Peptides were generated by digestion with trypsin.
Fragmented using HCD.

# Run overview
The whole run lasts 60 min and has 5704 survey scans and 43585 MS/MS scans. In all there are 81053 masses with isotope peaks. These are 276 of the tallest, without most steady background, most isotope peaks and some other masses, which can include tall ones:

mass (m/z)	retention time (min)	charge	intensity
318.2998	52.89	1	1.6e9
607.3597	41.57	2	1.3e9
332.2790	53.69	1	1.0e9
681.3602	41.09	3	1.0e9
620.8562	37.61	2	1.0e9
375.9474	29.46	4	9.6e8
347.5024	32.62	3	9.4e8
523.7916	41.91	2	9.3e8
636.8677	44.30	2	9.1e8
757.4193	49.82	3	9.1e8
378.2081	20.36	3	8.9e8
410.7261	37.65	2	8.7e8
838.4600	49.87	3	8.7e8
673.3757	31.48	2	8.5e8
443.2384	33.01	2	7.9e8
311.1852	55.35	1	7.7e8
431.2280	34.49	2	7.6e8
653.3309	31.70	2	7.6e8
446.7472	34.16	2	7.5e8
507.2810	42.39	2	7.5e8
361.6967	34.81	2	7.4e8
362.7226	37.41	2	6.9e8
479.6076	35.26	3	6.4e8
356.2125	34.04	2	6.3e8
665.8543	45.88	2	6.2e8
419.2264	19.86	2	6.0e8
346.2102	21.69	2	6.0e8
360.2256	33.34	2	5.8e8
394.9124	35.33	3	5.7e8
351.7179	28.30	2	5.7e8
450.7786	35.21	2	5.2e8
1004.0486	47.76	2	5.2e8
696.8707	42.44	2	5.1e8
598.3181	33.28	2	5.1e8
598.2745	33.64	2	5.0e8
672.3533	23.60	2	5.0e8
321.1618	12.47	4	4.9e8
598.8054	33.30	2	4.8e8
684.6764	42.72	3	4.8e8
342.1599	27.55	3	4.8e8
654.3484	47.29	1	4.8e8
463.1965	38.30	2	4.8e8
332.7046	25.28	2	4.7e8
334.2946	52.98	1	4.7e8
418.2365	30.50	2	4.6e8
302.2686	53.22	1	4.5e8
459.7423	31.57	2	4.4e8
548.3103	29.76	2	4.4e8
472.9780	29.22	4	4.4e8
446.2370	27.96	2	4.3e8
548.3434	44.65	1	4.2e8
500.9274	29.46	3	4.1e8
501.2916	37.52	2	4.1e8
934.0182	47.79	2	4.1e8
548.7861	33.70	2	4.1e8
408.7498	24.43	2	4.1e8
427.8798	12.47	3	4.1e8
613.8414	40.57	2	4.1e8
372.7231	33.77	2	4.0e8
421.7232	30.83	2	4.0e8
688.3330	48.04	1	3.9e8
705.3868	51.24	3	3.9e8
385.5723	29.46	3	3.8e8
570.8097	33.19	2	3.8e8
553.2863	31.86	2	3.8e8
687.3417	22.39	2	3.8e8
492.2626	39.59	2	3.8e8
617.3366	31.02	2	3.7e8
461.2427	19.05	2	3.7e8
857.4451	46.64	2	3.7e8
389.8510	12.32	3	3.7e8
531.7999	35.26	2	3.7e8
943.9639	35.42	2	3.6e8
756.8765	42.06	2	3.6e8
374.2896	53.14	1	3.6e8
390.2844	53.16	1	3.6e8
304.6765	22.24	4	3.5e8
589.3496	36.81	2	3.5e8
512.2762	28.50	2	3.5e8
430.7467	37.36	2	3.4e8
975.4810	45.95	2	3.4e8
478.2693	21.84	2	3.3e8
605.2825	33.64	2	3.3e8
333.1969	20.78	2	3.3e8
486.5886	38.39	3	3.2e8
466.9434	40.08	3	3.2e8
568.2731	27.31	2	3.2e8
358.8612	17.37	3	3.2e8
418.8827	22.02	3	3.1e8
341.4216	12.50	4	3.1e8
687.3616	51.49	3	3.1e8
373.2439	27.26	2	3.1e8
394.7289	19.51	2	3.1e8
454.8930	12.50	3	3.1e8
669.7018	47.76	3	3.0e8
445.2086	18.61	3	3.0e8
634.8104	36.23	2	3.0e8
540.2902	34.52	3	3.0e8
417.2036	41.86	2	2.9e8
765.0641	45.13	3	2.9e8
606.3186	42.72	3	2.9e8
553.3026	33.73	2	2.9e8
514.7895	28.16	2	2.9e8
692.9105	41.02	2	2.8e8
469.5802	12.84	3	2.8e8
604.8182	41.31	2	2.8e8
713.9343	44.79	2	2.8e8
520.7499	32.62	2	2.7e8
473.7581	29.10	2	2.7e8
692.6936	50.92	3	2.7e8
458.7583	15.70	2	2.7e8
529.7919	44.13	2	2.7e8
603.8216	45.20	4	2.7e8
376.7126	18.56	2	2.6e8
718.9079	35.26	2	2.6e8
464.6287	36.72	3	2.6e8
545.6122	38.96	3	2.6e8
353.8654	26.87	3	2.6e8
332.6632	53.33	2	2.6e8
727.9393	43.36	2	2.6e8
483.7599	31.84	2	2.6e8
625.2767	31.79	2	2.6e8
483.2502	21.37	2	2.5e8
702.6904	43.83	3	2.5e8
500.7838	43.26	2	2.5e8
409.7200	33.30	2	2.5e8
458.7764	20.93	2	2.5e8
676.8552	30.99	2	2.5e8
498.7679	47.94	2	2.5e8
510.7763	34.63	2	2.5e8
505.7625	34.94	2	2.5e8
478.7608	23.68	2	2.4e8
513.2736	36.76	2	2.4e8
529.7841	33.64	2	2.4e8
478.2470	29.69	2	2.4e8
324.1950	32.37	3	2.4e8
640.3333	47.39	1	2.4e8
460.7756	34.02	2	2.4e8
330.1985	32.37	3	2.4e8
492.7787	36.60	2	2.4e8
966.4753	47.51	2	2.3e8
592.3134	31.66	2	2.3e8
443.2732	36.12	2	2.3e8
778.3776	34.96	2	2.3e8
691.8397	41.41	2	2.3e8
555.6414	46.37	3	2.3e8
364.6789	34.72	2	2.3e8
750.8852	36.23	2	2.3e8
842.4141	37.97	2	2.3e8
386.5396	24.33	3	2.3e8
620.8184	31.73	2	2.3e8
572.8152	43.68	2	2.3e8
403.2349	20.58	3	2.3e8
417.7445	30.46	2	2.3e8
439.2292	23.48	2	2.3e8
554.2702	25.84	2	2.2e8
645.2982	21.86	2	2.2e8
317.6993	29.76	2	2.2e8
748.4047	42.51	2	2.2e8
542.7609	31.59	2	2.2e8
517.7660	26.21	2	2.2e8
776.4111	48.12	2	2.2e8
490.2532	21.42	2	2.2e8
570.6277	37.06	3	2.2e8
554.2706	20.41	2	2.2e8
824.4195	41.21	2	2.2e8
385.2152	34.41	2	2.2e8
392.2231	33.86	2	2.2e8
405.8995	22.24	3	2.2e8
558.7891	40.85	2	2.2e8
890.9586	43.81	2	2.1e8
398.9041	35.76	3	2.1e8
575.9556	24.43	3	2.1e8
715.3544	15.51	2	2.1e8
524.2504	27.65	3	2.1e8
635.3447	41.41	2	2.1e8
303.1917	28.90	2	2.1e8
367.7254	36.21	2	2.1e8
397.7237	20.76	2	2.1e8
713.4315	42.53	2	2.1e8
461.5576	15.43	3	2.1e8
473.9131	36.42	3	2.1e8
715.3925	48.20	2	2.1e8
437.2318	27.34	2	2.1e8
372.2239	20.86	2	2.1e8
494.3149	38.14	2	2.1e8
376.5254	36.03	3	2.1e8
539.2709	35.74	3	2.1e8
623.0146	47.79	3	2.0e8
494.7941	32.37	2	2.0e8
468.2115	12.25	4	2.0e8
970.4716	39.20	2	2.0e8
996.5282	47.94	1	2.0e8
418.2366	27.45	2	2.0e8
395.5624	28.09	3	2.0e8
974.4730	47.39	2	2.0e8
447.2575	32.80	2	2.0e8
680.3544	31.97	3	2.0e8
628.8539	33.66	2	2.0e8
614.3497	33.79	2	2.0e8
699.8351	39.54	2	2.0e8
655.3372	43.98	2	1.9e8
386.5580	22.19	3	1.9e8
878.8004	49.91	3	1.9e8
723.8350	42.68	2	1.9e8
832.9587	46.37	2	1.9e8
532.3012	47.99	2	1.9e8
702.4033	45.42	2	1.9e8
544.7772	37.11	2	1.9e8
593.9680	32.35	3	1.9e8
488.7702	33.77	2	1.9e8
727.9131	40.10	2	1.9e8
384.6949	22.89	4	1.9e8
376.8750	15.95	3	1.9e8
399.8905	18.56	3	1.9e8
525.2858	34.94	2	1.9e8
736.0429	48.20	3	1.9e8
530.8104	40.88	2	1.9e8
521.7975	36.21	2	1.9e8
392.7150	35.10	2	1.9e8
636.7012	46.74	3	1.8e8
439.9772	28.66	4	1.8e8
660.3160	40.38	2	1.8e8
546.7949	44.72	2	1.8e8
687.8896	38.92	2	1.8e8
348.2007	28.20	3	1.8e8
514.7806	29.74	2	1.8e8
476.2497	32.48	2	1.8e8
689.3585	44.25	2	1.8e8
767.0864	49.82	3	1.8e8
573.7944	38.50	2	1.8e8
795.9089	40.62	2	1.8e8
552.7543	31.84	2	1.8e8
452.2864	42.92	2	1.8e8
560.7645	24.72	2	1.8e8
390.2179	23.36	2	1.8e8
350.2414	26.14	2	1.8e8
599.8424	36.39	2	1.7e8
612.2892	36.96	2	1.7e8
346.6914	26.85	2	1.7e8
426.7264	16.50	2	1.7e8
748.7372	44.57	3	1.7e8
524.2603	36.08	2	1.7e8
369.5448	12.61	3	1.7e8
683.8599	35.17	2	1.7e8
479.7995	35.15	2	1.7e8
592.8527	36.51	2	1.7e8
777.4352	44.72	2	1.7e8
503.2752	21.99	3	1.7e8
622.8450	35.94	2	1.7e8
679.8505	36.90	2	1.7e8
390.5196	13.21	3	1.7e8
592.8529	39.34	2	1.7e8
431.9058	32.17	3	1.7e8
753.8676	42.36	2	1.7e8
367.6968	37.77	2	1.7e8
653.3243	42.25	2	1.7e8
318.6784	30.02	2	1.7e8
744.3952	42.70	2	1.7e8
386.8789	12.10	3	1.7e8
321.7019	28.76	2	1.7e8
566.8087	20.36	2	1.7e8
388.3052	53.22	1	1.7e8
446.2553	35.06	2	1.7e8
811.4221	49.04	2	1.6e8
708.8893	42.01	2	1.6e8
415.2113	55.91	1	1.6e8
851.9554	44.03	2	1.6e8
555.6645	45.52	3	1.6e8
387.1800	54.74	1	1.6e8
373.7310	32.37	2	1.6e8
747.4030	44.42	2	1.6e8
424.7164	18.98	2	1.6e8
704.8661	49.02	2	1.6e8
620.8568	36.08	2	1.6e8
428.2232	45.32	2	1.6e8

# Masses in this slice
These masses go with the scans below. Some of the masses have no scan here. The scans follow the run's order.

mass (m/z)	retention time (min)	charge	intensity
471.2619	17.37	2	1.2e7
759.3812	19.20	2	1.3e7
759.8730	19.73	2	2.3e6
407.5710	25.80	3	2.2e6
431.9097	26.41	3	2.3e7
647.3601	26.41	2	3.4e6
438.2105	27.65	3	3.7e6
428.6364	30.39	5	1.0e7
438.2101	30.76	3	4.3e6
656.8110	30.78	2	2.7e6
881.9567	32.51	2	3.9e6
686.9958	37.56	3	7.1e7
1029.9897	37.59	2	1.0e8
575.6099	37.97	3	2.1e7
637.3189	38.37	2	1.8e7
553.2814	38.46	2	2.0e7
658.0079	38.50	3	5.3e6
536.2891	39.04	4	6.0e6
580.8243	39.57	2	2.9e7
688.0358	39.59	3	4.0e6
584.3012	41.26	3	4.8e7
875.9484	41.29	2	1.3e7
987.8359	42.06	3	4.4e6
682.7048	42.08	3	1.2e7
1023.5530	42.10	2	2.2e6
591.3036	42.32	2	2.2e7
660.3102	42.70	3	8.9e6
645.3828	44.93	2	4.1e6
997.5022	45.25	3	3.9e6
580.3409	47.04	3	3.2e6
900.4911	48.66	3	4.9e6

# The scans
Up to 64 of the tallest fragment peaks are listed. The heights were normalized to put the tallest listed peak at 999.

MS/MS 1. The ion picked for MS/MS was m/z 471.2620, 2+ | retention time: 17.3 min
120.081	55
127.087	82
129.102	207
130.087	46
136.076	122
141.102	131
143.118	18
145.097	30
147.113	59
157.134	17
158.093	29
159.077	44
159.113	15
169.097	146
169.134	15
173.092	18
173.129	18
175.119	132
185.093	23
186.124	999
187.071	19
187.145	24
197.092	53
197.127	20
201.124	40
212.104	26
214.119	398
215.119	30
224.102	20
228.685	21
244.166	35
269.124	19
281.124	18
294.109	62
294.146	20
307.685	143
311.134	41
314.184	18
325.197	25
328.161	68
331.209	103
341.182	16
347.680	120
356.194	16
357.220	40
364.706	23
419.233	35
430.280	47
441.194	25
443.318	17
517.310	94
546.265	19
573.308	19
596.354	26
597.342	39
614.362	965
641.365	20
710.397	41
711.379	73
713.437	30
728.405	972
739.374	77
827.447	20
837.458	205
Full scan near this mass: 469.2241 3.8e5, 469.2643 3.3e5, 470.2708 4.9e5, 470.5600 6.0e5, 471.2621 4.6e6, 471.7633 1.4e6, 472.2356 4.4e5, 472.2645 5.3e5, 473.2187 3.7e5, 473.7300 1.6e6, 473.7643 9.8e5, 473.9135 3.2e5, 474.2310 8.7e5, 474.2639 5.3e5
Annotation: y1-NH3 = 158.093 | y1 = 175.119 | int. PS = 185.093 | a2 = 186.124 | b2-NH3 = 197.092 | int. NP = 212.104 | b2 = 214.119 | y6^2+ = 307.685 | b3-NH3 = 311.134 | y3-NH3 = 314.184 | b3 = 328.161 | y3 = 331.209 | int. PSVG = 341.182 | y7-NH3^2+ = 356.194 | y7^2+ = 364.706 | y4 = 430.280 | y5 = 517.310 | y6-H2O = 596.354 | y6 = 614.362 | y7-H2O = 710.397 | y7-NH3 = 711.379 | y7 = 728.405
Best candidate: NVNPSVGVR
Confidence: confident, 99%

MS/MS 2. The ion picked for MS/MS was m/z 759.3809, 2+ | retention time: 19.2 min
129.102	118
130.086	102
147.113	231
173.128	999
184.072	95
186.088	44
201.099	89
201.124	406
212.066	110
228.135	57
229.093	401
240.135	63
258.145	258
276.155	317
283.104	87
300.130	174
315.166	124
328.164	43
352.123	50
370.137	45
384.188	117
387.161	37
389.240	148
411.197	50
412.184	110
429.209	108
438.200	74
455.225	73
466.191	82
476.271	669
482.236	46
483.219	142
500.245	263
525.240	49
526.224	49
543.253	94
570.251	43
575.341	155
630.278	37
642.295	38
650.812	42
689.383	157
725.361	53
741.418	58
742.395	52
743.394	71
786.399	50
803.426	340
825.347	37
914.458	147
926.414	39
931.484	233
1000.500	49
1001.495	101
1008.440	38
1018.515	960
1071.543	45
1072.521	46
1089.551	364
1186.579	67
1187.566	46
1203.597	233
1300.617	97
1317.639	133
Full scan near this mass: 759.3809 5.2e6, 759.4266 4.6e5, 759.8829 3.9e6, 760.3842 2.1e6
Annotation: y1-H2O = 129.102 | y1-NH3 = 130.086 | y1 = 147.113 | a2 = 173.128 | int. NA = 186.088 | int. NN-CO = 201.099 | b2 = 201.124 | int. LN = 228.135 | int. NN = 229.093 | y2-H2O = 258.145 | y2 = 276.155 | int. NNA = 300.130 | b3 = 315.166 | int. NNV = 328.164 | int. NNAS = 387.161 | y3 = 389.240 | b4-H2O = 411.197 | b4-NH3 = 412.184 | b4 = 429.209 | y4 = 476.271 | b5-H2O = 482.236 | b5-NH3 = 483.219 | b5 = 500.245 | b6-NH3 = 570.251 | y5 = 575.341 | y12-NH3^2+ = 650.812 | y6 = 689.383 | y7-NH3 = 786.399 | y7 = 803.426 | y8-NH3 = 914.458 | y8 = 931.484 | y9-H2O = 1000.500 | y9-NH3 = 1001.495 | y9 = 1018.515 | y10-H2O = 1071.543 | y10-NH3 = 1072.521 | y10 = 1089.551 | y11-NH3 = 1186.579 | y11 = 1203.597 | y12-NH3 = 1300.617 | y12 = 1317.639
Best candidate: SLNNASQNNVSIEK
Confidence: confident, 99%

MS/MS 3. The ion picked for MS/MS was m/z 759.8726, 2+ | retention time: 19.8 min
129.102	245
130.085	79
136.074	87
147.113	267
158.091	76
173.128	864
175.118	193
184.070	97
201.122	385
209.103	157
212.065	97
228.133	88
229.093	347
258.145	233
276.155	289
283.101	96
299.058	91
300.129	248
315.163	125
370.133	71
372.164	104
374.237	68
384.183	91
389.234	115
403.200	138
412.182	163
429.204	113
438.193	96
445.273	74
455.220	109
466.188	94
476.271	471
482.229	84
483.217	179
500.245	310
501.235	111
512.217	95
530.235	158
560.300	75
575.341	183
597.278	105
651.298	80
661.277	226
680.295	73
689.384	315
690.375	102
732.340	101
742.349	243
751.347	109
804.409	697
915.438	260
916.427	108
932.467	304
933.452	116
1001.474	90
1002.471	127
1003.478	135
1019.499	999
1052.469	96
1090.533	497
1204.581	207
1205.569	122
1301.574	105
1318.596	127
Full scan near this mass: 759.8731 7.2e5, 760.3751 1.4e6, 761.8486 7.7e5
Compared with scan 2, the neutral mass is about 0.98 Da heavier. Recurring here: that scan's b4, b5, y1, y2, y3, y4, y5 and y6. Moved by the same mass: that scan's y7 to 804.409, y8 to 932.467, y9 to 1019.499, y10 to 1090.533, y11 to 1204.581.
Annotation: y1-H2O = 129.102 | y1-NH3 = 130.085 | y1 = 147.113 | a2 = 173.128 | b2 = 201.122 | int. LN = 228.133 | int. NN = 229.093 | y2-H2O = 258.145 | y2 = 276.155 | int. NNA = 300.129 | b3 = 315.163 | y3 = 389.234 | b4-NH3 = 412.182 | b4 = 429.204 | y4 = 476.271 | b5-H2O = 482.229 | b5-NH3 = 483.217 | b5 = 500.245 | y5 = 575.341 | y12-NH3^2+ = 651.298 | y6 = 689.384 | y7 = 804.409 | y8-NH3 = 915.438 | y8 = 932.467 | y9-H2O = 1001.474 | y9-NH3 = 1002.471 | y9-NH3 13C = 1003.478 | y9 = 1019.499 | y10 = 1090.533 | y11 = 1204.581
Best candidate: SLNNASQN[+0.9840]NVSIEK
Confidence: leaning, 75%
Other contenders: SLNNASQNN[+0.9840]VSIEK - doubtful, 25%
The fragments leave the site open.

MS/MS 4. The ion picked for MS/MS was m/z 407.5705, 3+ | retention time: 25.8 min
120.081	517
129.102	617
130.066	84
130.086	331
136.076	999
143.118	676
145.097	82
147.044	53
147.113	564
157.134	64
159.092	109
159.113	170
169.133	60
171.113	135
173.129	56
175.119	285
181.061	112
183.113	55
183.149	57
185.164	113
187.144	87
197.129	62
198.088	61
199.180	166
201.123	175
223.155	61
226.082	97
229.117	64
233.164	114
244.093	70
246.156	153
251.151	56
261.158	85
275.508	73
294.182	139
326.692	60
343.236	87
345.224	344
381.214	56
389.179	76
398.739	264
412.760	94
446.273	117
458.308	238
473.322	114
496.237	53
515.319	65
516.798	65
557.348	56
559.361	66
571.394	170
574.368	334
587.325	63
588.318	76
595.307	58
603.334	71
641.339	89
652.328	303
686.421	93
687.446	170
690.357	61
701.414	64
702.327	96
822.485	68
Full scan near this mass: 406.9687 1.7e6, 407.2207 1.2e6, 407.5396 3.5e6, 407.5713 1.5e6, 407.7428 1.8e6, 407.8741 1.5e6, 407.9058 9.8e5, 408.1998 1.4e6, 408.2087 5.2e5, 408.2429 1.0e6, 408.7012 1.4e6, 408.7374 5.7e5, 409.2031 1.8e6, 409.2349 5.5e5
Annotation: y1-H2O = 129.102 | y1-NH3 = 130.086 | a2 = 143.118 | y1 = 147.113 | b2 = 171.113 | y6^2+ = 326.692 | y3 = 343.236 | b4-H2O = 381.214 | y5 = 515.319 | y10-H2O^2+ = 516.798 | y8 = 822.485
Best candidate: GIEVAVHATPVK
Confidence: fairly confident, 85%
Other contenders: none of these - doubtful, 15%

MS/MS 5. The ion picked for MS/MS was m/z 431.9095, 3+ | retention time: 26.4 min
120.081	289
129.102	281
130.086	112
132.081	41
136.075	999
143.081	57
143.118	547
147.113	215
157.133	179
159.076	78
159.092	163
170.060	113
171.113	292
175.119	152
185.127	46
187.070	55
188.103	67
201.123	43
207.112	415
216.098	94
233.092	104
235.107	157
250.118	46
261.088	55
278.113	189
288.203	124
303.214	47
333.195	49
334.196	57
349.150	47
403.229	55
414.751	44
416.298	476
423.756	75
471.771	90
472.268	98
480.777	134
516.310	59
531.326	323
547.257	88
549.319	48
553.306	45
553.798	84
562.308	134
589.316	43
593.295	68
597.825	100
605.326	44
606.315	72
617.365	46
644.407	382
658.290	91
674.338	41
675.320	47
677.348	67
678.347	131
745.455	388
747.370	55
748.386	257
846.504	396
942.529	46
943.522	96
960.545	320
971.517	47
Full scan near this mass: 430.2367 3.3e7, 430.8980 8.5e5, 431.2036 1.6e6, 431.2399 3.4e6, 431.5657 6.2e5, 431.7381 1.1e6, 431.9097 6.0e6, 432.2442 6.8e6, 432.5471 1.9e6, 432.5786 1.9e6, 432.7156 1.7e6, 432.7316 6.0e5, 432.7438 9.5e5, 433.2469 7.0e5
Annotation: imm. Y = 136.075 | a2 = 143.118 | b2 = 171.113 | y1 = 175.119 | y2 = 288.203 | y3 = 403.229 | y8-H2O^2+ = 471.771 | y8-NH3^2+ = 472.268 | y8^2+ = 480.777 | y4 = 516.310 | y9-H2O^2+ = 553.306 | y9-NH3^2+ = 553.798 | y9^2+ = 562.308 | y5 = 617.365 | y8-H2O = 942.529 | y8-NH3 = 943.522 | y8 = 960.545
Best candidate: AVYKNTTLDLR
Confidence: fairly confident, 90%

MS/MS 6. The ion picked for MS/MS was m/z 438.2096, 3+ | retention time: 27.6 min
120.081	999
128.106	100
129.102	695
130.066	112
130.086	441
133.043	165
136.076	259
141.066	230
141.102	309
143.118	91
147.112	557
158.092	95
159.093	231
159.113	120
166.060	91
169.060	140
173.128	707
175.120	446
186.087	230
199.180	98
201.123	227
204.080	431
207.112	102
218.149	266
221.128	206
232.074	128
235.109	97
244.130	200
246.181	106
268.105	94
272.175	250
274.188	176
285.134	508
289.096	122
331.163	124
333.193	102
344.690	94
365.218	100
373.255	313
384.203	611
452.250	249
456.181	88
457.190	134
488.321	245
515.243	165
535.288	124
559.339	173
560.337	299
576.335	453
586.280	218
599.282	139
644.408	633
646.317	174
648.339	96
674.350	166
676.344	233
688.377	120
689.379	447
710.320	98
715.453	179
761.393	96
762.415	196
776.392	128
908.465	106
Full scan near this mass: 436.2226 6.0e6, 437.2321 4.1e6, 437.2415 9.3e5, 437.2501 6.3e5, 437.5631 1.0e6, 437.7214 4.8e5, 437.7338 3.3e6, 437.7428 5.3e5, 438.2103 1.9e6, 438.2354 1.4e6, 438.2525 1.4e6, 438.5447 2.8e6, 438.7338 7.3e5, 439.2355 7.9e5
Annotation: imm. F = 120.081 | y1-H2O = 129.102 | y1-NH3 = 130.086 | y1 = 147.112 | y2-NH3 = 201.123 | y2 = 218.149 | b2 = 285.134 | y3 = 365.218 | b3 = 384.203 | y4 = 452.250 | b4 = 515.243 | y5-CH4SO = 535.288 | b5 = 586.280 | y5 = 599.282 | y6-NH3 = 710.320
Best candidate: FHVMAQM[+15.9949]SFAK
Confidence: confident, 99%

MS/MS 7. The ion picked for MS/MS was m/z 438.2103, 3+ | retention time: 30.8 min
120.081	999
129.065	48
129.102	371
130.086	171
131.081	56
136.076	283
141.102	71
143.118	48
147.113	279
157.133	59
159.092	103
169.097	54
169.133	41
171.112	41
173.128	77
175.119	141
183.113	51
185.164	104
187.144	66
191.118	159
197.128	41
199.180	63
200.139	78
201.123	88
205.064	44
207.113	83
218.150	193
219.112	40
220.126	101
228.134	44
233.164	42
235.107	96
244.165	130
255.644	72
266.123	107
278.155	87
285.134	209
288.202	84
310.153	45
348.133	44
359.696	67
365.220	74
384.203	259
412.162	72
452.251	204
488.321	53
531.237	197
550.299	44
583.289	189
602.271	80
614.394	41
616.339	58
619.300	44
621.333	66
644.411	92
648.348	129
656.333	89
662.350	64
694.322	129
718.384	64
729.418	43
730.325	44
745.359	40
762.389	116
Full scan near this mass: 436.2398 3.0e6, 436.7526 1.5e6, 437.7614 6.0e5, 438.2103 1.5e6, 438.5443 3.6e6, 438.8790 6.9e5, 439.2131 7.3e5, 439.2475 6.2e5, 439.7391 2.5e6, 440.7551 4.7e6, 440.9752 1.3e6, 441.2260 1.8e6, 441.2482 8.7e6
Same precursor as scan 6, but 3 min later. A modification may sit on another residue here, which would move the fragments between the two sites. The peaks in common include that scan's b2, b3, y1, y2, y3 and y4.
Annotation: imm. F = 120.081 | y1-H2O = 129.102 | y1-NH3 = 130.086 | y1 = 147.113 | y3^2+ = 183.113 | int. FA-CO = 191.118 | y2-H2O = 200.139 | y2-NH3 = 201.123 | int. SF-CO = 207.113 | y2 = 218.150 | int. FA = 219.112 | int. SF = 235.107 | b4^2+ = 266.123 | b2 = 285.134 | y3 = 365.220 | b3 = 384.203 | y4 = 452.251 | b4 = 531.237 | y5 = 583.289 | b5 = 602.271 | y6-NH3 = 694.322 | b6 = 730.325
Best candidate: FHVM[+15.9949]AQMSFAK
Confidence: confident, 99%

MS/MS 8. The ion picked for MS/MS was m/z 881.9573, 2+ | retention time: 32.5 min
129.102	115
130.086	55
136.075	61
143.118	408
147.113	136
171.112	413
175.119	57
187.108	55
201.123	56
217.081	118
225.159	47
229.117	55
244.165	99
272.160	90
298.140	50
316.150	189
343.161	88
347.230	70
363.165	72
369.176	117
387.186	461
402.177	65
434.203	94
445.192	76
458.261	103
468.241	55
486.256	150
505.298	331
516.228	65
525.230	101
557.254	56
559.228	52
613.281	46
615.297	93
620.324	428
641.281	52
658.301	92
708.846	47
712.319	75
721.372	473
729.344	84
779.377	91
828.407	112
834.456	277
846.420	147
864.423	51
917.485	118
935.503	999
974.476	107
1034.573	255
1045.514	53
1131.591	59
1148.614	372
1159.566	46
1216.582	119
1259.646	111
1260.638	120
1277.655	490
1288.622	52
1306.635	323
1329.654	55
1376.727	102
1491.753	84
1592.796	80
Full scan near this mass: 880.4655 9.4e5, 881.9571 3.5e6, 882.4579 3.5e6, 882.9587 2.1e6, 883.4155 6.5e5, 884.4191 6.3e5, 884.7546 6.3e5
Annotation: y1-H2O = 129.102 | y1-NH3 = 130.086 | a2 = 143.118 | y1 = 147.113 | b2 = 171.112 | int. VT = 201.123 | int. TD = 217.081 | int. VE = 229.117 | a3 = 244.165 | b3 = 272.160 | int. VTD-H2O = 298.140 | int. VTD = 316.150 | int. VEN = 343.161 | y3 = 347.230 | b4-H2O = 369.176 | b4 = 387.186 | int. TDVE = 445.192 | a5 = 458.261 | b5-H2O = 468.241 | b5 = 486.256 | y5 = 505.298 | b6 = 615.297 | y6 = 620.324 | b7-NH3 = 712.319 | y7 = 721.372 | b7 = 729.344 | b8 = 828.407 | y8 = 834.456 | y9-H2O = 917.485 | y9 = 935.503 | y10 = 1034.573 | y11-NH3 = 1131.591 | y11 = 1148.614 | y12-H2O = 1259.646 | y12-NH3 = 1260.638 | y12 = 1277.655 | y13 = 1376.727 | y14 = 1491.753 | y15 = 1592.796
Best candidate: AVTDVENVTLTN[+0.9840]GTTVK
Confidence: confident, 99%

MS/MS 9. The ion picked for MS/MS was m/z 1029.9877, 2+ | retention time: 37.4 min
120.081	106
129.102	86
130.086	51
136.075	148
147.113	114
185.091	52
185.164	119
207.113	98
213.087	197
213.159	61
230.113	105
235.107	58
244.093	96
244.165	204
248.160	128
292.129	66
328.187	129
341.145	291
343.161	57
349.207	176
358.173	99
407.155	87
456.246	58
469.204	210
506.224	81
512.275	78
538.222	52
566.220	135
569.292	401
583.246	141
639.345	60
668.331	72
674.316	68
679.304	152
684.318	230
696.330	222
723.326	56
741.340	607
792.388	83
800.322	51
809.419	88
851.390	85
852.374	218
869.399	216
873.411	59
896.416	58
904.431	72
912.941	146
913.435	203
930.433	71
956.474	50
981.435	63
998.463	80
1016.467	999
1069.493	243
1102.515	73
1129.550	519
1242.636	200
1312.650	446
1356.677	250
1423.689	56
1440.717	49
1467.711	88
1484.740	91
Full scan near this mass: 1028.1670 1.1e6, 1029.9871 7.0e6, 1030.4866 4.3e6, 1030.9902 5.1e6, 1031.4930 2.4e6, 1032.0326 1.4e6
Annotation: imm. F = 120.081 | y1-H2O = 129.102 | y1-NH3 = 130.086 | imm. Y = 136.075 | y1 = 147.113 | int. SP = 185.091 | a2 = 207.113 | int. PD = 213.087 | b2 = 235.107 | int. DQ = 244.093 | y2 = 248.160 | int. PDQ = 341.145 | y3 = 349.207 | int. PDQQ = 469.204 | y4 = 512.275 | y5 = 569.292 | int. PDQQN = 583.246 | y6 = 684.318 | int. PDQQNL = 696.330 | y7-H2O = 723.326 | y7 = 741.340 | b7-NH3 = 800.322 | y8-H2O = 851.390 | y8-NH3 = 852.374 | y8 = 869.399 | y16-NH3^2+ = 904.431 | y16^2+ = 912.941 | y16^2+ 13C = 913.435 | b8 = 930.433 | y9-H2O = 998.463 | y9 = 1016.467 | y10 = 1129.550 | y11 = 1242.636 | y12 = 1356.677 | y13-NH3 = 1467.711 | y13 = 1484.740
Best candidate: FSPDQQNLIFQGDGYTTK
Confidence: confident, 99%

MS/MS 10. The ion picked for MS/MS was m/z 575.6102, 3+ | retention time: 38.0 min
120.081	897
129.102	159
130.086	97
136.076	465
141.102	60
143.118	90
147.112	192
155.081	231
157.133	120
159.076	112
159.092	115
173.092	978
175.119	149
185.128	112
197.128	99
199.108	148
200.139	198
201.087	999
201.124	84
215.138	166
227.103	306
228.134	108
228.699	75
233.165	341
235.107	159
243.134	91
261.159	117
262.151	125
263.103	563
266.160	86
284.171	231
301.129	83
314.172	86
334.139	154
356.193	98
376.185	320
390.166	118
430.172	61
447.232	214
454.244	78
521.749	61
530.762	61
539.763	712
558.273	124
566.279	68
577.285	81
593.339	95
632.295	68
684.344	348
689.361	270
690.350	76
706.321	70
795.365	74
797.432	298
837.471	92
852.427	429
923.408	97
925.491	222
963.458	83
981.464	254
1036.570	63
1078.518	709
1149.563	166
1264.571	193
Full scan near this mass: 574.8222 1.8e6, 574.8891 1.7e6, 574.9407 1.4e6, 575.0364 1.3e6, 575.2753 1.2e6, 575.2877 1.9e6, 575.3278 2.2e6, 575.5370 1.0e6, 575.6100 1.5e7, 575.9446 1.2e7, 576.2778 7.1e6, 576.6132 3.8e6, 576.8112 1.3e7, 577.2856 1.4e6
Annotation: imm. F = 120.081 | y1-H2O = 129.102 | y1-NH3 = 130.086 | imm. Y = 136.076 | y1 = 147.112 | a2 = 173.092 | int. PE-CO = 199.108 | b2 = 201.087 | int. EI-CO = 215.138 | int. PE = 227.103 | int. IF-CO = 233.165 | int. FD-CO = 235.107 | int. EI = 243.134 | int. IF = 261.159 | int. FD = 263.103 | y2-H2O = 266.160 | y2 = 284.171 | int. YH = 301.129 | b3 = 314.172 | int. FDA = 334.139 | int. IFD = 376.185 | int. PEY = 390.166 | int. EYH = 430.172 | y3 = 447.232 | y8-H2O^2+ = 530.762 | y8^2+ = 539.763 | y4-H2O = 558.273 | y9-H2O^2+ = 566.279 | int. PEYIE = 632.295 | y5 = 689.361 | y11^2+ = 706.321 | y6 = 852.427 | y7-H2O = 963.458 | y7 = 981.464 | y8 = 1078.518 | y10 = 1264.571
Best candidate: AEIFDAPEYIEYHK
Confidence: confident, 99%

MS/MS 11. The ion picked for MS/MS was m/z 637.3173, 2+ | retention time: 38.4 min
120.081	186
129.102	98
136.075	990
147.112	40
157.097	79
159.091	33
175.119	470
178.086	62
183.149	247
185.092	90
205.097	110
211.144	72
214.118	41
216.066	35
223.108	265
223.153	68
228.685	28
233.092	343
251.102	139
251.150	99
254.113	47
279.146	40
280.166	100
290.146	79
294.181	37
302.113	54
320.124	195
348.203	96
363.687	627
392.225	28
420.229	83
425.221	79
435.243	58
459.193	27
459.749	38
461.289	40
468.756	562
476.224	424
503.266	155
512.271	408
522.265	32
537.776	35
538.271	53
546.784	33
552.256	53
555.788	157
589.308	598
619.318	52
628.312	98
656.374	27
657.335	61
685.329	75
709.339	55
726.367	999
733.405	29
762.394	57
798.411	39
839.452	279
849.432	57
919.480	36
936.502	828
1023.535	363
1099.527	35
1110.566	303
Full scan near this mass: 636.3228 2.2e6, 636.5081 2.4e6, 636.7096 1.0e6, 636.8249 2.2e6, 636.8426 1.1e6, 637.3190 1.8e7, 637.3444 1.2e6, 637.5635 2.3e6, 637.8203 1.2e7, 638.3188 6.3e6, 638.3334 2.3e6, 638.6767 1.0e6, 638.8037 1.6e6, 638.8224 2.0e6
Annotation: imm. Y = 136.075 | int. SP-CO = 157.097 | imm. W = 159.091 | y1 = 175.119 | int. PI-CO = 183.149 | int. SP = 185.092 | int. PI = 211.144 | a2 = 223.108 | int. IH-CO = 223.153 | b2-H2O = 233.092 | b2 = 251.102 | int. IH = 251.150 | y2 = 290.146 | int. WD = 302.113 | b3-H2O = 320.124 | int. PIH = 348.203 | y5^2+ = 363.687 | y6^2+ = 420.229 | y7-H2O^2+ = 459.749 | int. PIHI = 461.289 | y7^2+ = 468.756 | y3 = 476.224 | y8-H2O^2+ = 503.266 | y8^2+ = 512.271 | y9-H2O^2+ = 546.784 | int. HIWD = 552.256 | y9^2+ = 555.788 | y4 = 589.308 | prec-H2O^2+ = 628.312 | a6 = 657.335 | b6 = 685.329 | y5-NH3 = 709.339 | y5 = 726.367 | int. PIHIWD = 762.394 | b7 = 798.411 | y6 = 839.452 | y7-NH3 = 919.480 | y7 = 936.502 | y8 = 1023.535 | b9 = 1099.527 | y9 = 1110.566
Best candidate: YSSPIHIWDR
Confidence: confident, 99%

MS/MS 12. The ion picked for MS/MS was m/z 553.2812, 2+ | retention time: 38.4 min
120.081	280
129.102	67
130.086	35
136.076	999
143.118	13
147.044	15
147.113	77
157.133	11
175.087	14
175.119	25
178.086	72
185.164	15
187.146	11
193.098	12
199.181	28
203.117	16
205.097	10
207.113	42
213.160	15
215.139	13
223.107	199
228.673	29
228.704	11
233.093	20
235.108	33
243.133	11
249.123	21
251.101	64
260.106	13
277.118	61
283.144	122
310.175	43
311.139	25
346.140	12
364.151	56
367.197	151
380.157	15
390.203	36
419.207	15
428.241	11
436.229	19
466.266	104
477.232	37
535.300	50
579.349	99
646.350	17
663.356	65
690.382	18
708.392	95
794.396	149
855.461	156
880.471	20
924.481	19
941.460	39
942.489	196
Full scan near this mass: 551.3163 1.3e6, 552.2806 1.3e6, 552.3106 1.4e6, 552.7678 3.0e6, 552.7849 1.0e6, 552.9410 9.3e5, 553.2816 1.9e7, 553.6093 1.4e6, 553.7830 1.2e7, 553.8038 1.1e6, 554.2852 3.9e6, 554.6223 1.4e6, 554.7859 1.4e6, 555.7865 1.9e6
Annotation: imm. F = 120.081 | y1-H2O = 129.102 | y1-NH3 = 130.086 | imm. Y = 136.076 | y1 = 147.113 | int. LV-CO = 185.164 | int. SF-CO = 207.113 | int. LV = 213.160 | int. EL-CO = 215.139 | a2 = 223.107 | b2-H2O = 233.093 | int. SF = 235.108 | int. EL = 243.133 | int. FE-CO = 249.123 | b2 = 251.101 | int. FE = 277.118 | y2 = 310.175 | int. SFE-H2O = 346.140 | int. SFE = 364.151 | y3 = 367.197 | b3-H2O = 380.157 | int. FEL = 390.203 | y4 = 466.266 | int. SFEL = 477.232 | y5 = 579.349 | y6-H2O = 690.382 | y6 = 708.392 | y7 = 855.461 | y8-H2O = 924.481 | y8 = 942.489
Best candidate: YSFELVGYK
Confidence: confident, 99%

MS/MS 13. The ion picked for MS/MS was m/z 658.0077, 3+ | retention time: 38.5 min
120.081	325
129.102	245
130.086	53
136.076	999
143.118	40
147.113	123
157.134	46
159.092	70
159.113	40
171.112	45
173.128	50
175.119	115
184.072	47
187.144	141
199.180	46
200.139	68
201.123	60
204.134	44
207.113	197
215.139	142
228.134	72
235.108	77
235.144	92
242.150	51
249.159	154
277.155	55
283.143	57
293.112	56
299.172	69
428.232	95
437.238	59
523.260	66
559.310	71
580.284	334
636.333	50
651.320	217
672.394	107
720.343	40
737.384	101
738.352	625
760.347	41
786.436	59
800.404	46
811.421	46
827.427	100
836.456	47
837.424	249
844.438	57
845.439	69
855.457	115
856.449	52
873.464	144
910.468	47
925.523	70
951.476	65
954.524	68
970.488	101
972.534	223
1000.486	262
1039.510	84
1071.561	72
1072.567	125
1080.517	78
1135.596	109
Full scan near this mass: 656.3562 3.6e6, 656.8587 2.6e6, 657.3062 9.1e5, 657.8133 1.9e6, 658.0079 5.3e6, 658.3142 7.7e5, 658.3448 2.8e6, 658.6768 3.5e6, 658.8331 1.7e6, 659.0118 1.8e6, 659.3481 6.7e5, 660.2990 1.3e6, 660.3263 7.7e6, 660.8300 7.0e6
Annotation: imm. F = 120.081 | imm. Y = 136.076 | y1 = 175.119 | int. IN-CO = 200.139 | int. IN = 228.134 | b8-H2O^2+ = 428.232 | b8^2+ = 437.238 | y4 = 523.260 | b5 = 559.310 | y5 = 580.284 | y6 = 651.320 | b6 = 672.394 | y7-H2O = 720.343 | y7 = 738.352 | b7 = 786.436 | y8 = 837.424 | b8-H2O = 855.457 | b8-NH3 = 856.449 | b8 = 873.464 | b9-H2O = 954.524 | b9 = 972.534 | y9 = 1000.486 | b10 = 1135.596
Best candidate: KTTDLINSVYVSAGSNFR
Confidence: confident, 99%

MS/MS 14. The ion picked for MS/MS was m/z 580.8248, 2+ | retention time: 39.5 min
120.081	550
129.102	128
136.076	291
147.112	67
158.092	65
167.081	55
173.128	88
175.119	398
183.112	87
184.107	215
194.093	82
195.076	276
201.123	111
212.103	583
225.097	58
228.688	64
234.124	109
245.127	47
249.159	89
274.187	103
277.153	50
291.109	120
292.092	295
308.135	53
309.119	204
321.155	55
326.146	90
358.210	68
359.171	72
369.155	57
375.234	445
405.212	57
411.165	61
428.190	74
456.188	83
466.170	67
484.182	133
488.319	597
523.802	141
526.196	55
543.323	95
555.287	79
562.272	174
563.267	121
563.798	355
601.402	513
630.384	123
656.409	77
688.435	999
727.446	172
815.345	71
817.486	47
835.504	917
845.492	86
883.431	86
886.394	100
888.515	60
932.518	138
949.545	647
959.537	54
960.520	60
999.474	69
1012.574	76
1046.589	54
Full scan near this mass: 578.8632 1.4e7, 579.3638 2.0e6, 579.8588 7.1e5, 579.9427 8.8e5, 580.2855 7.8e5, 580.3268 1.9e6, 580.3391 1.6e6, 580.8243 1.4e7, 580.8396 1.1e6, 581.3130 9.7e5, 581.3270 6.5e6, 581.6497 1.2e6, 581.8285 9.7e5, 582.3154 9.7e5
Annotation: imm. F = 120.081 | y1-NH3 = 158.092 | int. SL-CO = 173.128 | y1 = 175.119 | int. SL-H2O = 183.112 | a2 = 184.107 | b2-H2O = 194.093 | b2-NH3 = 195.076 | int. SL = 201.123 | b2 = 212.103 | y2 = 274.187 | b3-H2O = 308.135 | b3-NH3 = 309.119 | b3 = 326.146 | y3-NH3 = 358.210 | int. PNF = 359.171 | y3 = 375.234 | b4-NH3 = 456.188 | y4 = 488.319 | y9^2+ = 523.802 | y5 = 601.402 | y6 = 688.435 | y7-H2O = 817.486 | y7 = 835.504 | y8-NH3 = 932.518 | y8 = 949.545 | y9 = 1046.589
Best candidate: NPNFSLLTVR
Confidence: confident, 99%

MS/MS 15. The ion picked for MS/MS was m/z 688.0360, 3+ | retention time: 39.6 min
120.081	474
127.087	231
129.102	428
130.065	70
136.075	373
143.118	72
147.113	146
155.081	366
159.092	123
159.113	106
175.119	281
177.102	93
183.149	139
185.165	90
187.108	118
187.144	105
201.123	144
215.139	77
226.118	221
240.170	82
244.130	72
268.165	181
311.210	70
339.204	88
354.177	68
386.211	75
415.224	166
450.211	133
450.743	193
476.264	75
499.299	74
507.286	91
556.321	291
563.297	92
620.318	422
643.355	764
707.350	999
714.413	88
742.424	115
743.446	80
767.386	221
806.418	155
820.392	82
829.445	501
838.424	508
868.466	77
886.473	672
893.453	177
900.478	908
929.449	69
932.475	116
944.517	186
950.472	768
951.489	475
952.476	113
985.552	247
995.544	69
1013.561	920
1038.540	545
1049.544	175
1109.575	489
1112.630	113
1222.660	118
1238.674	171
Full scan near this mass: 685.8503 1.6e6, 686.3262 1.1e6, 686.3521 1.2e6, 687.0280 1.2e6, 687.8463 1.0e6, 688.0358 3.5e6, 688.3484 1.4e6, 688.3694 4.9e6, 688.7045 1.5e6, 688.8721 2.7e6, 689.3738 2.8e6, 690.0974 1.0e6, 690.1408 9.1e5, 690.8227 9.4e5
Annotation: int. SV-CO = 159.113 | y1 = 175.119 | int. SV = 187.108 | int. VT = 201.123 | int. VGS-H2O = 226.118 | int. VGS = 244.130 | b3-H2O = 311.210 | y6^2+ = 354.177 | y3-CH4SO = 386.211 | b8^2+ = 415.224 | y3 = 450.211 | b9^2+ = 450.743 | y4-CH4SO = 499.299 | b10^2+ = 507.286 | y5-CH4SO = 556.321 | y4 = 563.297 | y5 = 620.318 | y6-CH4SO = 643.355 | y6 = 707.350 | b7 = 714.413 | y7-CH4SO = 742.424 | y7 = 806.418 | b8 = 829.445 | y9-CH4SO = 886.473 | y8 = 893.453 | b9 = 900.478 | y9 = 950.472 | b10-H2O = 995.544 | b10 = 1013.561 | y10 = 1049.544 | b11 = 1112.630 | b13-H2O = 1238.674
Best candidate: KVTTNVADALVGSVSGLQM[+15.9949]R
Confidence: confident, 99%

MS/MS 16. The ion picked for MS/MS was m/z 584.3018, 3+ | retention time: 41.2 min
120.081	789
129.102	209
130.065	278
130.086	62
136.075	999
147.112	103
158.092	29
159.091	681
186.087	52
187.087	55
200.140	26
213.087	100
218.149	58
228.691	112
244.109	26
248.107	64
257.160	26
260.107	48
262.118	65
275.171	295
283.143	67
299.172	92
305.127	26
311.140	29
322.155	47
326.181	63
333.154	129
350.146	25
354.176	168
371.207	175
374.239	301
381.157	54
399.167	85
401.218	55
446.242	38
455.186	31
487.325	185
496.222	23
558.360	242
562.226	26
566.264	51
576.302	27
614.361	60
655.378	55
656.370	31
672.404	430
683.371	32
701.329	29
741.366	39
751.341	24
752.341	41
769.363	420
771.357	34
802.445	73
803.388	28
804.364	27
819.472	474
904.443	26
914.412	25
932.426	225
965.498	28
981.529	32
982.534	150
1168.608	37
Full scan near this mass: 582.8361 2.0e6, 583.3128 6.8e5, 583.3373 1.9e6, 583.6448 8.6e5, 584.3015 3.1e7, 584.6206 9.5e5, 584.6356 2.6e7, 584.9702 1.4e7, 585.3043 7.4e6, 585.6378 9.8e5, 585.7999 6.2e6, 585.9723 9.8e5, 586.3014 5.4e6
Annotation: b3-H2O^2+ = 120.081 | y1-H2O = 129.102 | y1-NH3 = 130.086 | imm. Y = 136.075 | y1 = 147.112 | int. NA-CO = 158.092 | imm. W = 159.091 | int. NA = 186.087 | b2 = 200.140 | int. PD = 213.087 | y2 = 218.149 | b3 = 257.160 | int. FN = 262.118 | y3 = 275.171 | b6-H2O^2+ = 283.143 | int. NAL = 299.172 | int. YF = 311.140 | int. FNA = 333.154 | b4-NH3 = 354.176 | b4 = 371.207 | y4 = 374.239 | int. PDW = 399.167 | int. FNAL = 446.242 | y5 = 487.325 | int. YFNA = 496.222 | y6 = 558.360 | int. PDWY = 562.226 | y10-NH3^2+ = 576.302 | y7-NH3 = 655.378 | y7 = 672.404 | a7 = 741.366 | b7-NH3 = 752.341 | b7 = 769.363 | y8-NH3 = 802.445 | y15-NH3^2+ = 803.388 | y8 = 819.472 | b8-H2O = 914.412 | b8 = 932.426 | y9-NH3 = 965.498 | y9 = 982.534 | y10 = 1168.608
Best candidate: KAGNPDWYFNALVGAK
Confidence: confident, 99%

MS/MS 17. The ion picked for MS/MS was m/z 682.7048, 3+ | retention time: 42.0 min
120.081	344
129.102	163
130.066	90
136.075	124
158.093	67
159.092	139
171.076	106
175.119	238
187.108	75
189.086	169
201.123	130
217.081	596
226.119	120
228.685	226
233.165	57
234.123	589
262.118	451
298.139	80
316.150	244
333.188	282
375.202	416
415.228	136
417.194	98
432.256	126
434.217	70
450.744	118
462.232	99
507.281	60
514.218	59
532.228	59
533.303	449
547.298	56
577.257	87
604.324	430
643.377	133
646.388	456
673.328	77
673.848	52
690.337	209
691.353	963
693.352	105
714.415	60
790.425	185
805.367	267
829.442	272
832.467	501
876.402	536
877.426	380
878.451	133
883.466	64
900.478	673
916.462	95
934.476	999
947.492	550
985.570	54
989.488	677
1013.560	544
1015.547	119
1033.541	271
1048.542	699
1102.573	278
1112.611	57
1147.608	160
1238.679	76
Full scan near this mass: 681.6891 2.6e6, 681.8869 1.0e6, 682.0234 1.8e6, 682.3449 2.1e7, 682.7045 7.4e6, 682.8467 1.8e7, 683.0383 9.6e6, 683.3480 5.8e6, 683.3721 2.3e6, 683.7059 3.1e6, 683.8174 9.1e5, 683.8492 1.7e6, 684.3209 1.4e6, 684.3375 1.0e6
Compared with scan 15, this peptide measures about 15.99 Da lighter. Shared peaks include that scan's b7, b8, b8^2+, b9, b9^2+, b10, b10^2+ and y1. Shifted by that mass: scan 15's y3 to 434.217, y4 to 547.298, y5 to 604.324, y6 to 691.353, y7 to 790.425.
Annotation: y1-NH3 = 158.093 | y1 = 175.119 | b8^2+ = 415.228 | y3-NH3 = 417.194 | y3 = 434.217 | b9^2+ = 450.744 | b10^2+ = 507.281 | y4 = 547.298 | y5 = 604.324 | b6 = 643.377 | y6 = 691.353 | b7 = 714.415 | y7 = 790.425 | b8 = 829.442 | b9 = 900.478 | y9-H2O = 916.462 | y9 = 934.476 | a10 = 985.570 | b10 = 1013.560 | y10-H2O = 1015.547 | y10 = 1033.541 | b13-H2O = 1238.679
Best candidate: KVTTNVADALVGSVSGLQMR
Confidence: confident, 99%

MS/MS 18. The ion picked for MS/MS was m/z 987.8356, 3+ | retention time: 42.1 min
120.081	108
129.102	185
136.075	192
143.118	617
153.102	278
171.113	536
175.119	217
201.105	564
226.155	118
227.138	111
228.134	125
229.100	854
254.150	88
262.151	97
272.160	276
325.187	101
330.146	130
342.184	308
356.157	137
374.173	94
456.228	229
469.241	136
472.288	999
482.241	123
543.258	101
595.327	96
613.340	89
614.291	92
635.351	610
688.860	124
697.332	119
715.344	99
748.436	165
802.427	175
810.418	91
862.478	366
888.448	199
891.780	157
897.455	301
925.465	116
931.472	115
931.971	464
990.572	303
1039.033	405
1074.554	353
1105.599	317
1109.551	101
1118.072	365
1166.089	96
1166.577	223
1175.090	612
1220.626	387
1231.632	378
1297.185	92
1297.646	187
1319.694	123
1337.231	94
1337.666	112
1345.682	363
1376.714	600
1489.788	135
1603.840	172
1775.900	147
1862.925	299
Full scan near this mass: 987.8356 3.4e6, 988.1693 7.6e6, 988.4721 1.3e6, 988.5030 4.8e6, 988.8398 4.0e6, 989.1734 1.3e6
Annotation: imm. Y = 136.075 | a2 = 143.118 | b2-H2O = 153.102 | b2 = 171.113 | y1 = 175.119 | int. PM-CO = 201.105 | y4-NH3^2+ = 228.134 | int. PM = 229.100 | b3-H2O = 254.150 | y2 = 262.151 | b3 = 272.160 | int. TPM = 330.146 | int. PMI = 342.184 | int. PMIN = 456.228 | y4 = 472.288 | b5-H2O = 482.241 | int. PMINS = 543.258 | b6-H2O = 595.327 | b6 = 613.340 | y5 = 635.351 | y12^2+ = 688.860 | y6 = 748.436 | y14^2+ = 802.427 | y7 = 862.478 | y16^2+ = 888.448 | y25^3+ = 897.455 | y17^2+ = 931.971 | y8 = 990.572 | y19^2+ = 1039.033 | y20^2+ = 1074.554 | y9 = 1105.599 | y21-NH3^2+ = 1109.551 | y21^2+ = 1118.072 | y22-H2O^2+ = 1166.089 | y22-NH3^2+ = 1166.577 | y22^2+ = 1175.090 | y10 = 1220.626 | y23^2+ = 1231.632 | y11 = 1319.694 | y25^2+ = 1345.682 | y12 = 1376.714 | y13 = 1489.788 | y14 = 1603.840 | y16 = 1775.900 | y17 = 1862.925
Best candidate: GLTPMINSATISGDNLGVDDKNIYPLSR
Confidence: confident, 99%

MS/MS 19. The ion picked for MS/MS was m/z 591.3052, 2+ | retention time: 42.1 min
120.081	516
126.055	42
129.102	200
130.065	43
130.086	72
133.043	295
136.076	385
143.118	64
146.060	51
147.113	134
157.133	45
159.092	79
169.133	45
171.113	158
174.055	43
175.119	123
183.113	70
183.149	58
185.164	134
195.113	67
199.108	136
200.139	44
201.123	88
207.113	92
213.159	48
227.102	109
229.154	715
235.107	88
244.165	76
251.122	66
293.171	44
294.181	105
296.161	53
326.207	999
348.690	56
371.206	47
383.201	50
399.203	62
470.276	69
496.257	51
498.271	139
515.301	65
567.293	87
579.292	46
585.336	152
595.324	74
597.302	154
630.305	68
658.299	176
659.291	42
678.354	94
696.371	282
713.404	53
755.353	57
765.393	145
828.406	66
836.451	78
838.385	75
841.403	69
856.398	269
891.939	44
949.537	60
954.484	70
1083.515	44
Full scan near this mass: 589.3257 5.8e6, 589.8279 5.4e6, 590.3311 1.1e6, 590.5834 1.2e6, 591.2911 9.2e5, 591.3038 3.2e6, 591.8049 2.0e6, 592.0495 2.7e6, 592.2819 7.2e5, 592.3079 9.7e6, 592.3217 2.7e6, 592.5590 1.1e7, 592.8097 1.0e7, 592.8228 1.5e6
Annotation: imm. F = 120.081 | imm. C(cam) = 133.043 | a2 = 171.113 | int. PP = 195.113 | b2 = 199.108 | y2 = 229.154 | b3 = 296.161 | y3 = 326.207 | int. PPGF = 399.203 | int. PPPGF = 496.257 | int. PPGFV = 498.271 | b6-H2O = 579.292 | int. PPPGFV = 595.324 | b6 = 597.302 | int. PPGFVC[+57.0215] = 658.299 | b7-H2O = 678.354 | b7 = 696.371 | a8 = 828.406 | b8-H2O = 838.385 | b8 = 856.398
Best candidate: TPPPGFVC[+57.0215]PPL
Confidence: confident, 99%

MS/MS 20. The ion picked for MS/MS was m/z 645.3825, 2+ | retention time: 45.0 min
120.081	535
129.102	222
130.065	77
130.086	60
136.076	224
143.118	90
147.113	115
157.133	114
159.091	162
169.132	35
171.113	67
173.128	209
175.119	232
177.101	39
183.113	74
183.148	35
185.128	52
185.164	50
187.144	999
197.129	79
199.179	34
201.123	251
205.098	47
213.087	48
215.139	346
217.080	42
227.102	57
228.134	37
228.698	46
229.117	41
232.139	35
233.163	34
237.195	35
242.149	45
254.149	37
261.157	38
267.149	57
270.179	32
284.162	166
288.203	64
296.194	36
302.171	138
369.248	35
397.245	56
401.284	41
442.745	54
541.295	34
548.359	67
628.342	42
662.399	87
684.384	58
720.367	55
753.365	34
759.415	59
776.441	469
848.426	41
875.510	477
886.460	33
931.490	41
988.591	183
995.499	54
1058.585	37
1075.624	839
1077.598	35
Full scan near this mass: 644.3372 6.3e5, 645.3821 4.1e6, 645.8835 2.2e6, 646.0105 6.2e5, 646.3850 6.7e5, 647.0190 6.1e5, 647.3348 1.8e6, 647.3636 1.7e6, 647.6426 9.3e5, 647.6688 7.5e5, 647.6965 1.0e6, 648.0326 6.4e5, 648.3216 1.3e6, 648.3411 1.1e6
Annotation: imm. F = 120.081 | int. LS-CO = 173.128 | y1 = 175.119 | int. LS-H2O = 183.113 | a2 = 187.144 | b2-H2O = 197.129 | int. LS = 201.123 | b2 = 215.139 | int. FI-CO = 233.163 | int. FI = 261.157 | b3-H2O = 284.162 | y2 = 288.203 | b3 = 302.171 | b4-H2O = 397.245 | y3 = 401.284 | y4 = 548.359 | y5 = 662.399 | y6-NH3 = 759.415 | y6 = 776.441 | y7 = 875.510 | y8 = 988.591 | y9 = 1075.624
Best candidate: TLSLVNNFIIR
Confidence: confident, 99%

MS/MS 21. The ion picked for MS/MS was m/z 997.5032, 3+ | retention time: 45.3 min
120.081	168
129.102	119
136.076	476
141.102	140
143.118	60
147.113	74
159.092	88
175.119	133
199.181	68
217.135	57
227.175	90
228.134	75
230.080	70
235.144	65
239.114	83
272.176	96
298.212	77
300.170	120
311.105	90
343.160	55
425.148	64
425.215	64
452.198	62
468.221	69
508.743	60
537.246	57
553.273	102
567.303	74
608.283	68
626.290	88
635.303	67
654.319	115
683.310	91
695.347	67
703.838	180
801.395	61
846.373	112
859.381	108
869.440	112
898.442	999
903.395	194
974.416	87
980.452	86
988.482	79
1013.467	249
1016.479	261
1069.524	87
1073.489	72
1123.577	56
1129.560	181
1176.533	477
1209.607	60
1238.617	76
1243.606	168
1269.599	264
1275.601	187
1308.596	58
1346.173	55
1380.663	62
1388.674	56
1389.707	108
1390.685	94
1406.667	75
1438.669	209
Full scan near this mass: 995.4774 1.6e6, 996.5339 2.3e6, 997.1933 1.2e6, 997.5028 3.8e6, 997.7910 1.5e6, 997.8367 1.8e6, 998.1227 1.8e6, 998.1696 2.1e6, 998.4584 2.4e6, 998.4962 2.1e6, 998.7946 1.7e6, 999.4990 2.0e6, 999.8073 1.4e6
Annotation: imm. W = 159.092 | y1 = 175.119 | a2 = 272.176 | b2 = 300.170 | y9^2+ = 537.246 | y11-H2O^2+ = 626.290 | y11^2+ = 635.303 | y7 = 859.381 | y8 = 974.416 | y9 = 1073.489 | y22^2+ = 1209.607 | y11 = 1269.599
Best candidate: LWTNGPIAAELQQGLQPVVDHATC[+57.0215]SQR selected as M+1
Confidence: leaning, 80%
Other contenders: LWTN[+0.9840]GPIAAELQQGLQPVVDHATC[+57.0215]SQR - doubtful, 5%; none of these - doubtful, 15%
Either deamidation, or the instrument picked a heavier isotope.

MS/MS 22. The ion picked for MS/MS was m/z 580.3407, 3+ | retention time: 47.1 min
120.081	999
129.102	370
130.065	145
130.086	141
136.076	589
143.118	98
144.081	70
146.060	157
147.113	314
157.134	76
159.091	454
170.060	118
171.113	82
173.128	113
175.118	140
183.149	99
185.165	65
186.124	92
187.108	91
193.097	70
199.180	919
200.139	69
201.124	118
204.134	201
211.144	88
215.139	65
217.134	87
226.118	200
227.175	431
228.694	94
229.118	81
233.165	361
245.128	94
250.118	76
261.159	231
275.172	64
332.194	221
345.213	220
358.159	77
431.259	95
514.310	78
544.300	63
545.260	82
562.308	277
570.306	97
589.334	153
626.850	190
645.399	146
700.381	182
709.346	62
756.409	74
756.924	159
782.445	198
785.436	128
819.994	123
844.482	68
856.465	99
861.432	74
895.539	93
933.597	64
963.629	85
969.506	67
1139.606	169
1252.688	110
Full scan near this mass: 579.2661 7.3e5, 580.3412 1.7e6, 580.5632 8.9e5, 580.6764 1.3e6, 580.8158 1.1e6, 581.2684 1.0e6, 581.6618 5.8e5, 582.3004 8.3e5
Annotation: imm. F = 120.081 | y1-H2O = 129.102 | y1-NH3 = 130.086 | y1 = 147.113 | y2-H2O = 186.124 | y2-NH3 = 187.108 | a2 = 199.180 | int. ID-CO = 201.124 | y2 = 204.134 | int. TL = 215.139 | b2 = 227.175 | int. ID = 229.118 | int. LF-CO = 233.165 | int. LF = 261.159 | y3 = 275.172 | y4 = 332.194 | int. IDE = 358.159 | y5 = 431.259 | y11^2+ = 570.306 | b10-H2O^2+ = 589.334 | y12^2+ = 626.850 | y7 = 645.399 | y13^2+ = 700.381 | y14^2+ = 756.924 | y8 = 782.445 | b7 = 844.482 | y9 = 895.539 | y11 = 1139.606 | y12 = 1252.688
Best candidate: IILFIDEIHTLVGAGK
Confidence: confident, 99%

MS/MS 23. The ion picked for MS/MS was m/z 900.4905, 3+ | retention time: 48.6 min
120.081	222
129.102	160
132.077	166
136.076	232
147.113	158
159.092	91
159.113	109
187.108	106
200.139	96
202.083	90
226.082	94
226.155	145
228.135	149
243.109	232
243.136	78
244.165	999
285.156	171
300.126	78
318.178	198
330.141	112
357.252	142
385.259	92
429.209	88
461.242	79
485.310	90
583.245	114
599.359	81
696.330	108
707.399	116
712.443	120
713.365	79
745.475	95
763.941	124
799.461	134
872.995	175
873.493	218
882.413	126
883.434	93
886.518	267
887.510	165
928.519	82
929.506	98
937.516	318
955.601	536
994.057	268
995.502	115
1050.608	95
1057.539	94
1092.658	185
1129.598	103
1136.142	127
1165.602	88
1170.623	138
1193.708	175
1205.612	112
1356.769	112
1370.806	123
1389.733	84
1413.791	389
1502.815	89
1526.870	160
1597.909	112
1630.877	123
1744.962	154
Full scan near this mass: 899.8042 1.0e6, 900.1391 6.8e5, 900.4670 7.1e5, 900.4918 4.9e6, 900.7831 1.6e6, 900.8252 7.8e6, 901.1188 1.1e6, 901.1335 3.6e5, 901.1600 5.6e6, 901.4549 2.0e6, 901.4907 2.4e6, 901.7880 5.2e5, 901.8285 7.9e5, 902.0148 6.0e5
Annotation: imm. F = 120.081 | y1-H2O = 129.102 | imm. Y = 136.076 | y1 = 147.113 | a2 = 159.113 | b2 = 187.108 | int. NI-CO = 200.139 | int. SN = 202.083 | y2-H2O = 226.155 | int. NI = 228.135 | int. NQ = 243.109 | int. IE = 243.136 | y2 = 244.165 | int. GNI = 285.156 | int. SNQ = 330.141 | y3 = 357.252 | b4 = 429.209 | int. IEFA = 461.242 | y4 = 485.310 | b6-NH3 = 583.245 | int. PIFIQ = 599.359 | b7-NH3 = 696.330 | y12^2+ = 707.399 | int. PIFIQL = 712.443 | b7 = 713.365 | y13^2+ = 763.941 | y14^2+ = 799.461 | y15^2+ = 872.995 | y15^2+ 13C = 873.493 | y16-H2O^2+ = 928.519 | y16^2+ = 937.516 | y8 = 955.601 | y17^2+ = 994.057 | y18^2+ = 1050.608 | y9 = 1092.658 | y20^2+ = 1136.142 | y10 = 1193.708 | y11 = 1356.769 | y12 = 1413.791 | y13 = 1526.870 | y14 = 1597.909 | y15 = 1744.962
Best candidate: VSNQGNIIEFALGYTHPIFIQLPK
Confidence: tentative, 50%
Other contenders: VSNQGNLIEFALGYTHPIFIQLPK - tentative, 50%
These differ only by I and L, which have the same mass.

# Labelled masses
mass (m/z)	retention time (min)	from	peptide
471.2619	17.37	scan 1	NVNPSVGVR
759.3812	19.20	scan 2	SLNNASQNNVSIEK
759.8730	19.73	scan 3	SLNNASQN[+0.9840]NVSIEK (site uncertain)
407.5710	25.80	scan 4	GIEVAVHATPVK
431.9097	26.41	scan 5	AVYKNTTLDLR
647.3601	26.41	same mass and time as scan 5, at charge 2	AVYKNTTLDLR
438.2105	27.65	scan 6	FHVMAQM[+15.9949]SFAK
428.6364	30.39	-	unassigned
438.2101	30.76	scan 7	FHVM[+15.9949]AQMSFAK
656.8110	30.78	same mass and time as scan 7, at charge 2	FHVM[+15.9949]AQMSFAK
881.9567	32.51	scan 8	AVTDVENVTLTN[+0.9840]GTTVK
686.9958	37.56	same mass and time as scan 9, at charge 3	FSPDQQNLIFQGDGYTTK
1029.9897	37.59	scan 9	FSPDQQNLIFQGDGYTTK
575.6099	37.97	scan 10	AEIFDAPEYIEYHK
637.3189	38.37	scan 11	YSSPIHIWDR
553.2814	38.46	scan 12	YSFELVGYK
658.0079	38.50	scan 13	KTTDLINSVYVSAGSNFR
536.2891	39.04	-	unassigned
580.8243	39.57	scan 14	NPNFSLLTVR
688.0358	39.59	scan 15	KVTTNVADALVGSVSGLQM[+15.9949]R
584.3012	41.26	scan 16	KAGNPDWYFNALVGAK
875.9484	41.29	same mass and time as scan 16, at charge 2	KAGNPDWYFNALVGAK
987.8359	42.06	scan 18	GLTPMINSATISGDNLGVDDKNIYPLSR
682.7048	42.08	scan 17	KVTTNVADALVGSVSGLQMR
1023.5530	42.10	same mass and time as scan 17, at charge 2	KVTTNVADALVGSVSGLQMR
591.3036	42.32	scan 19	TPPPGFVC[+57.0215]PPL
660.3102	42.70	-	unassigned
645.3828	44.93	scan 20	TLSLVNNFIIR
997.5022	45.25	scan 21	LWTNGPIAAELQQGLQPVVDHATC[+57.0215]SQR selected as M+1 (uncertain)
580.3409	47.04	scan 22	IILFIDEIHTLVGAGK
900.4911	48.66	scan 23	VSNQGNIIEFALGYTHPIFIQLPK (I or L uncertain)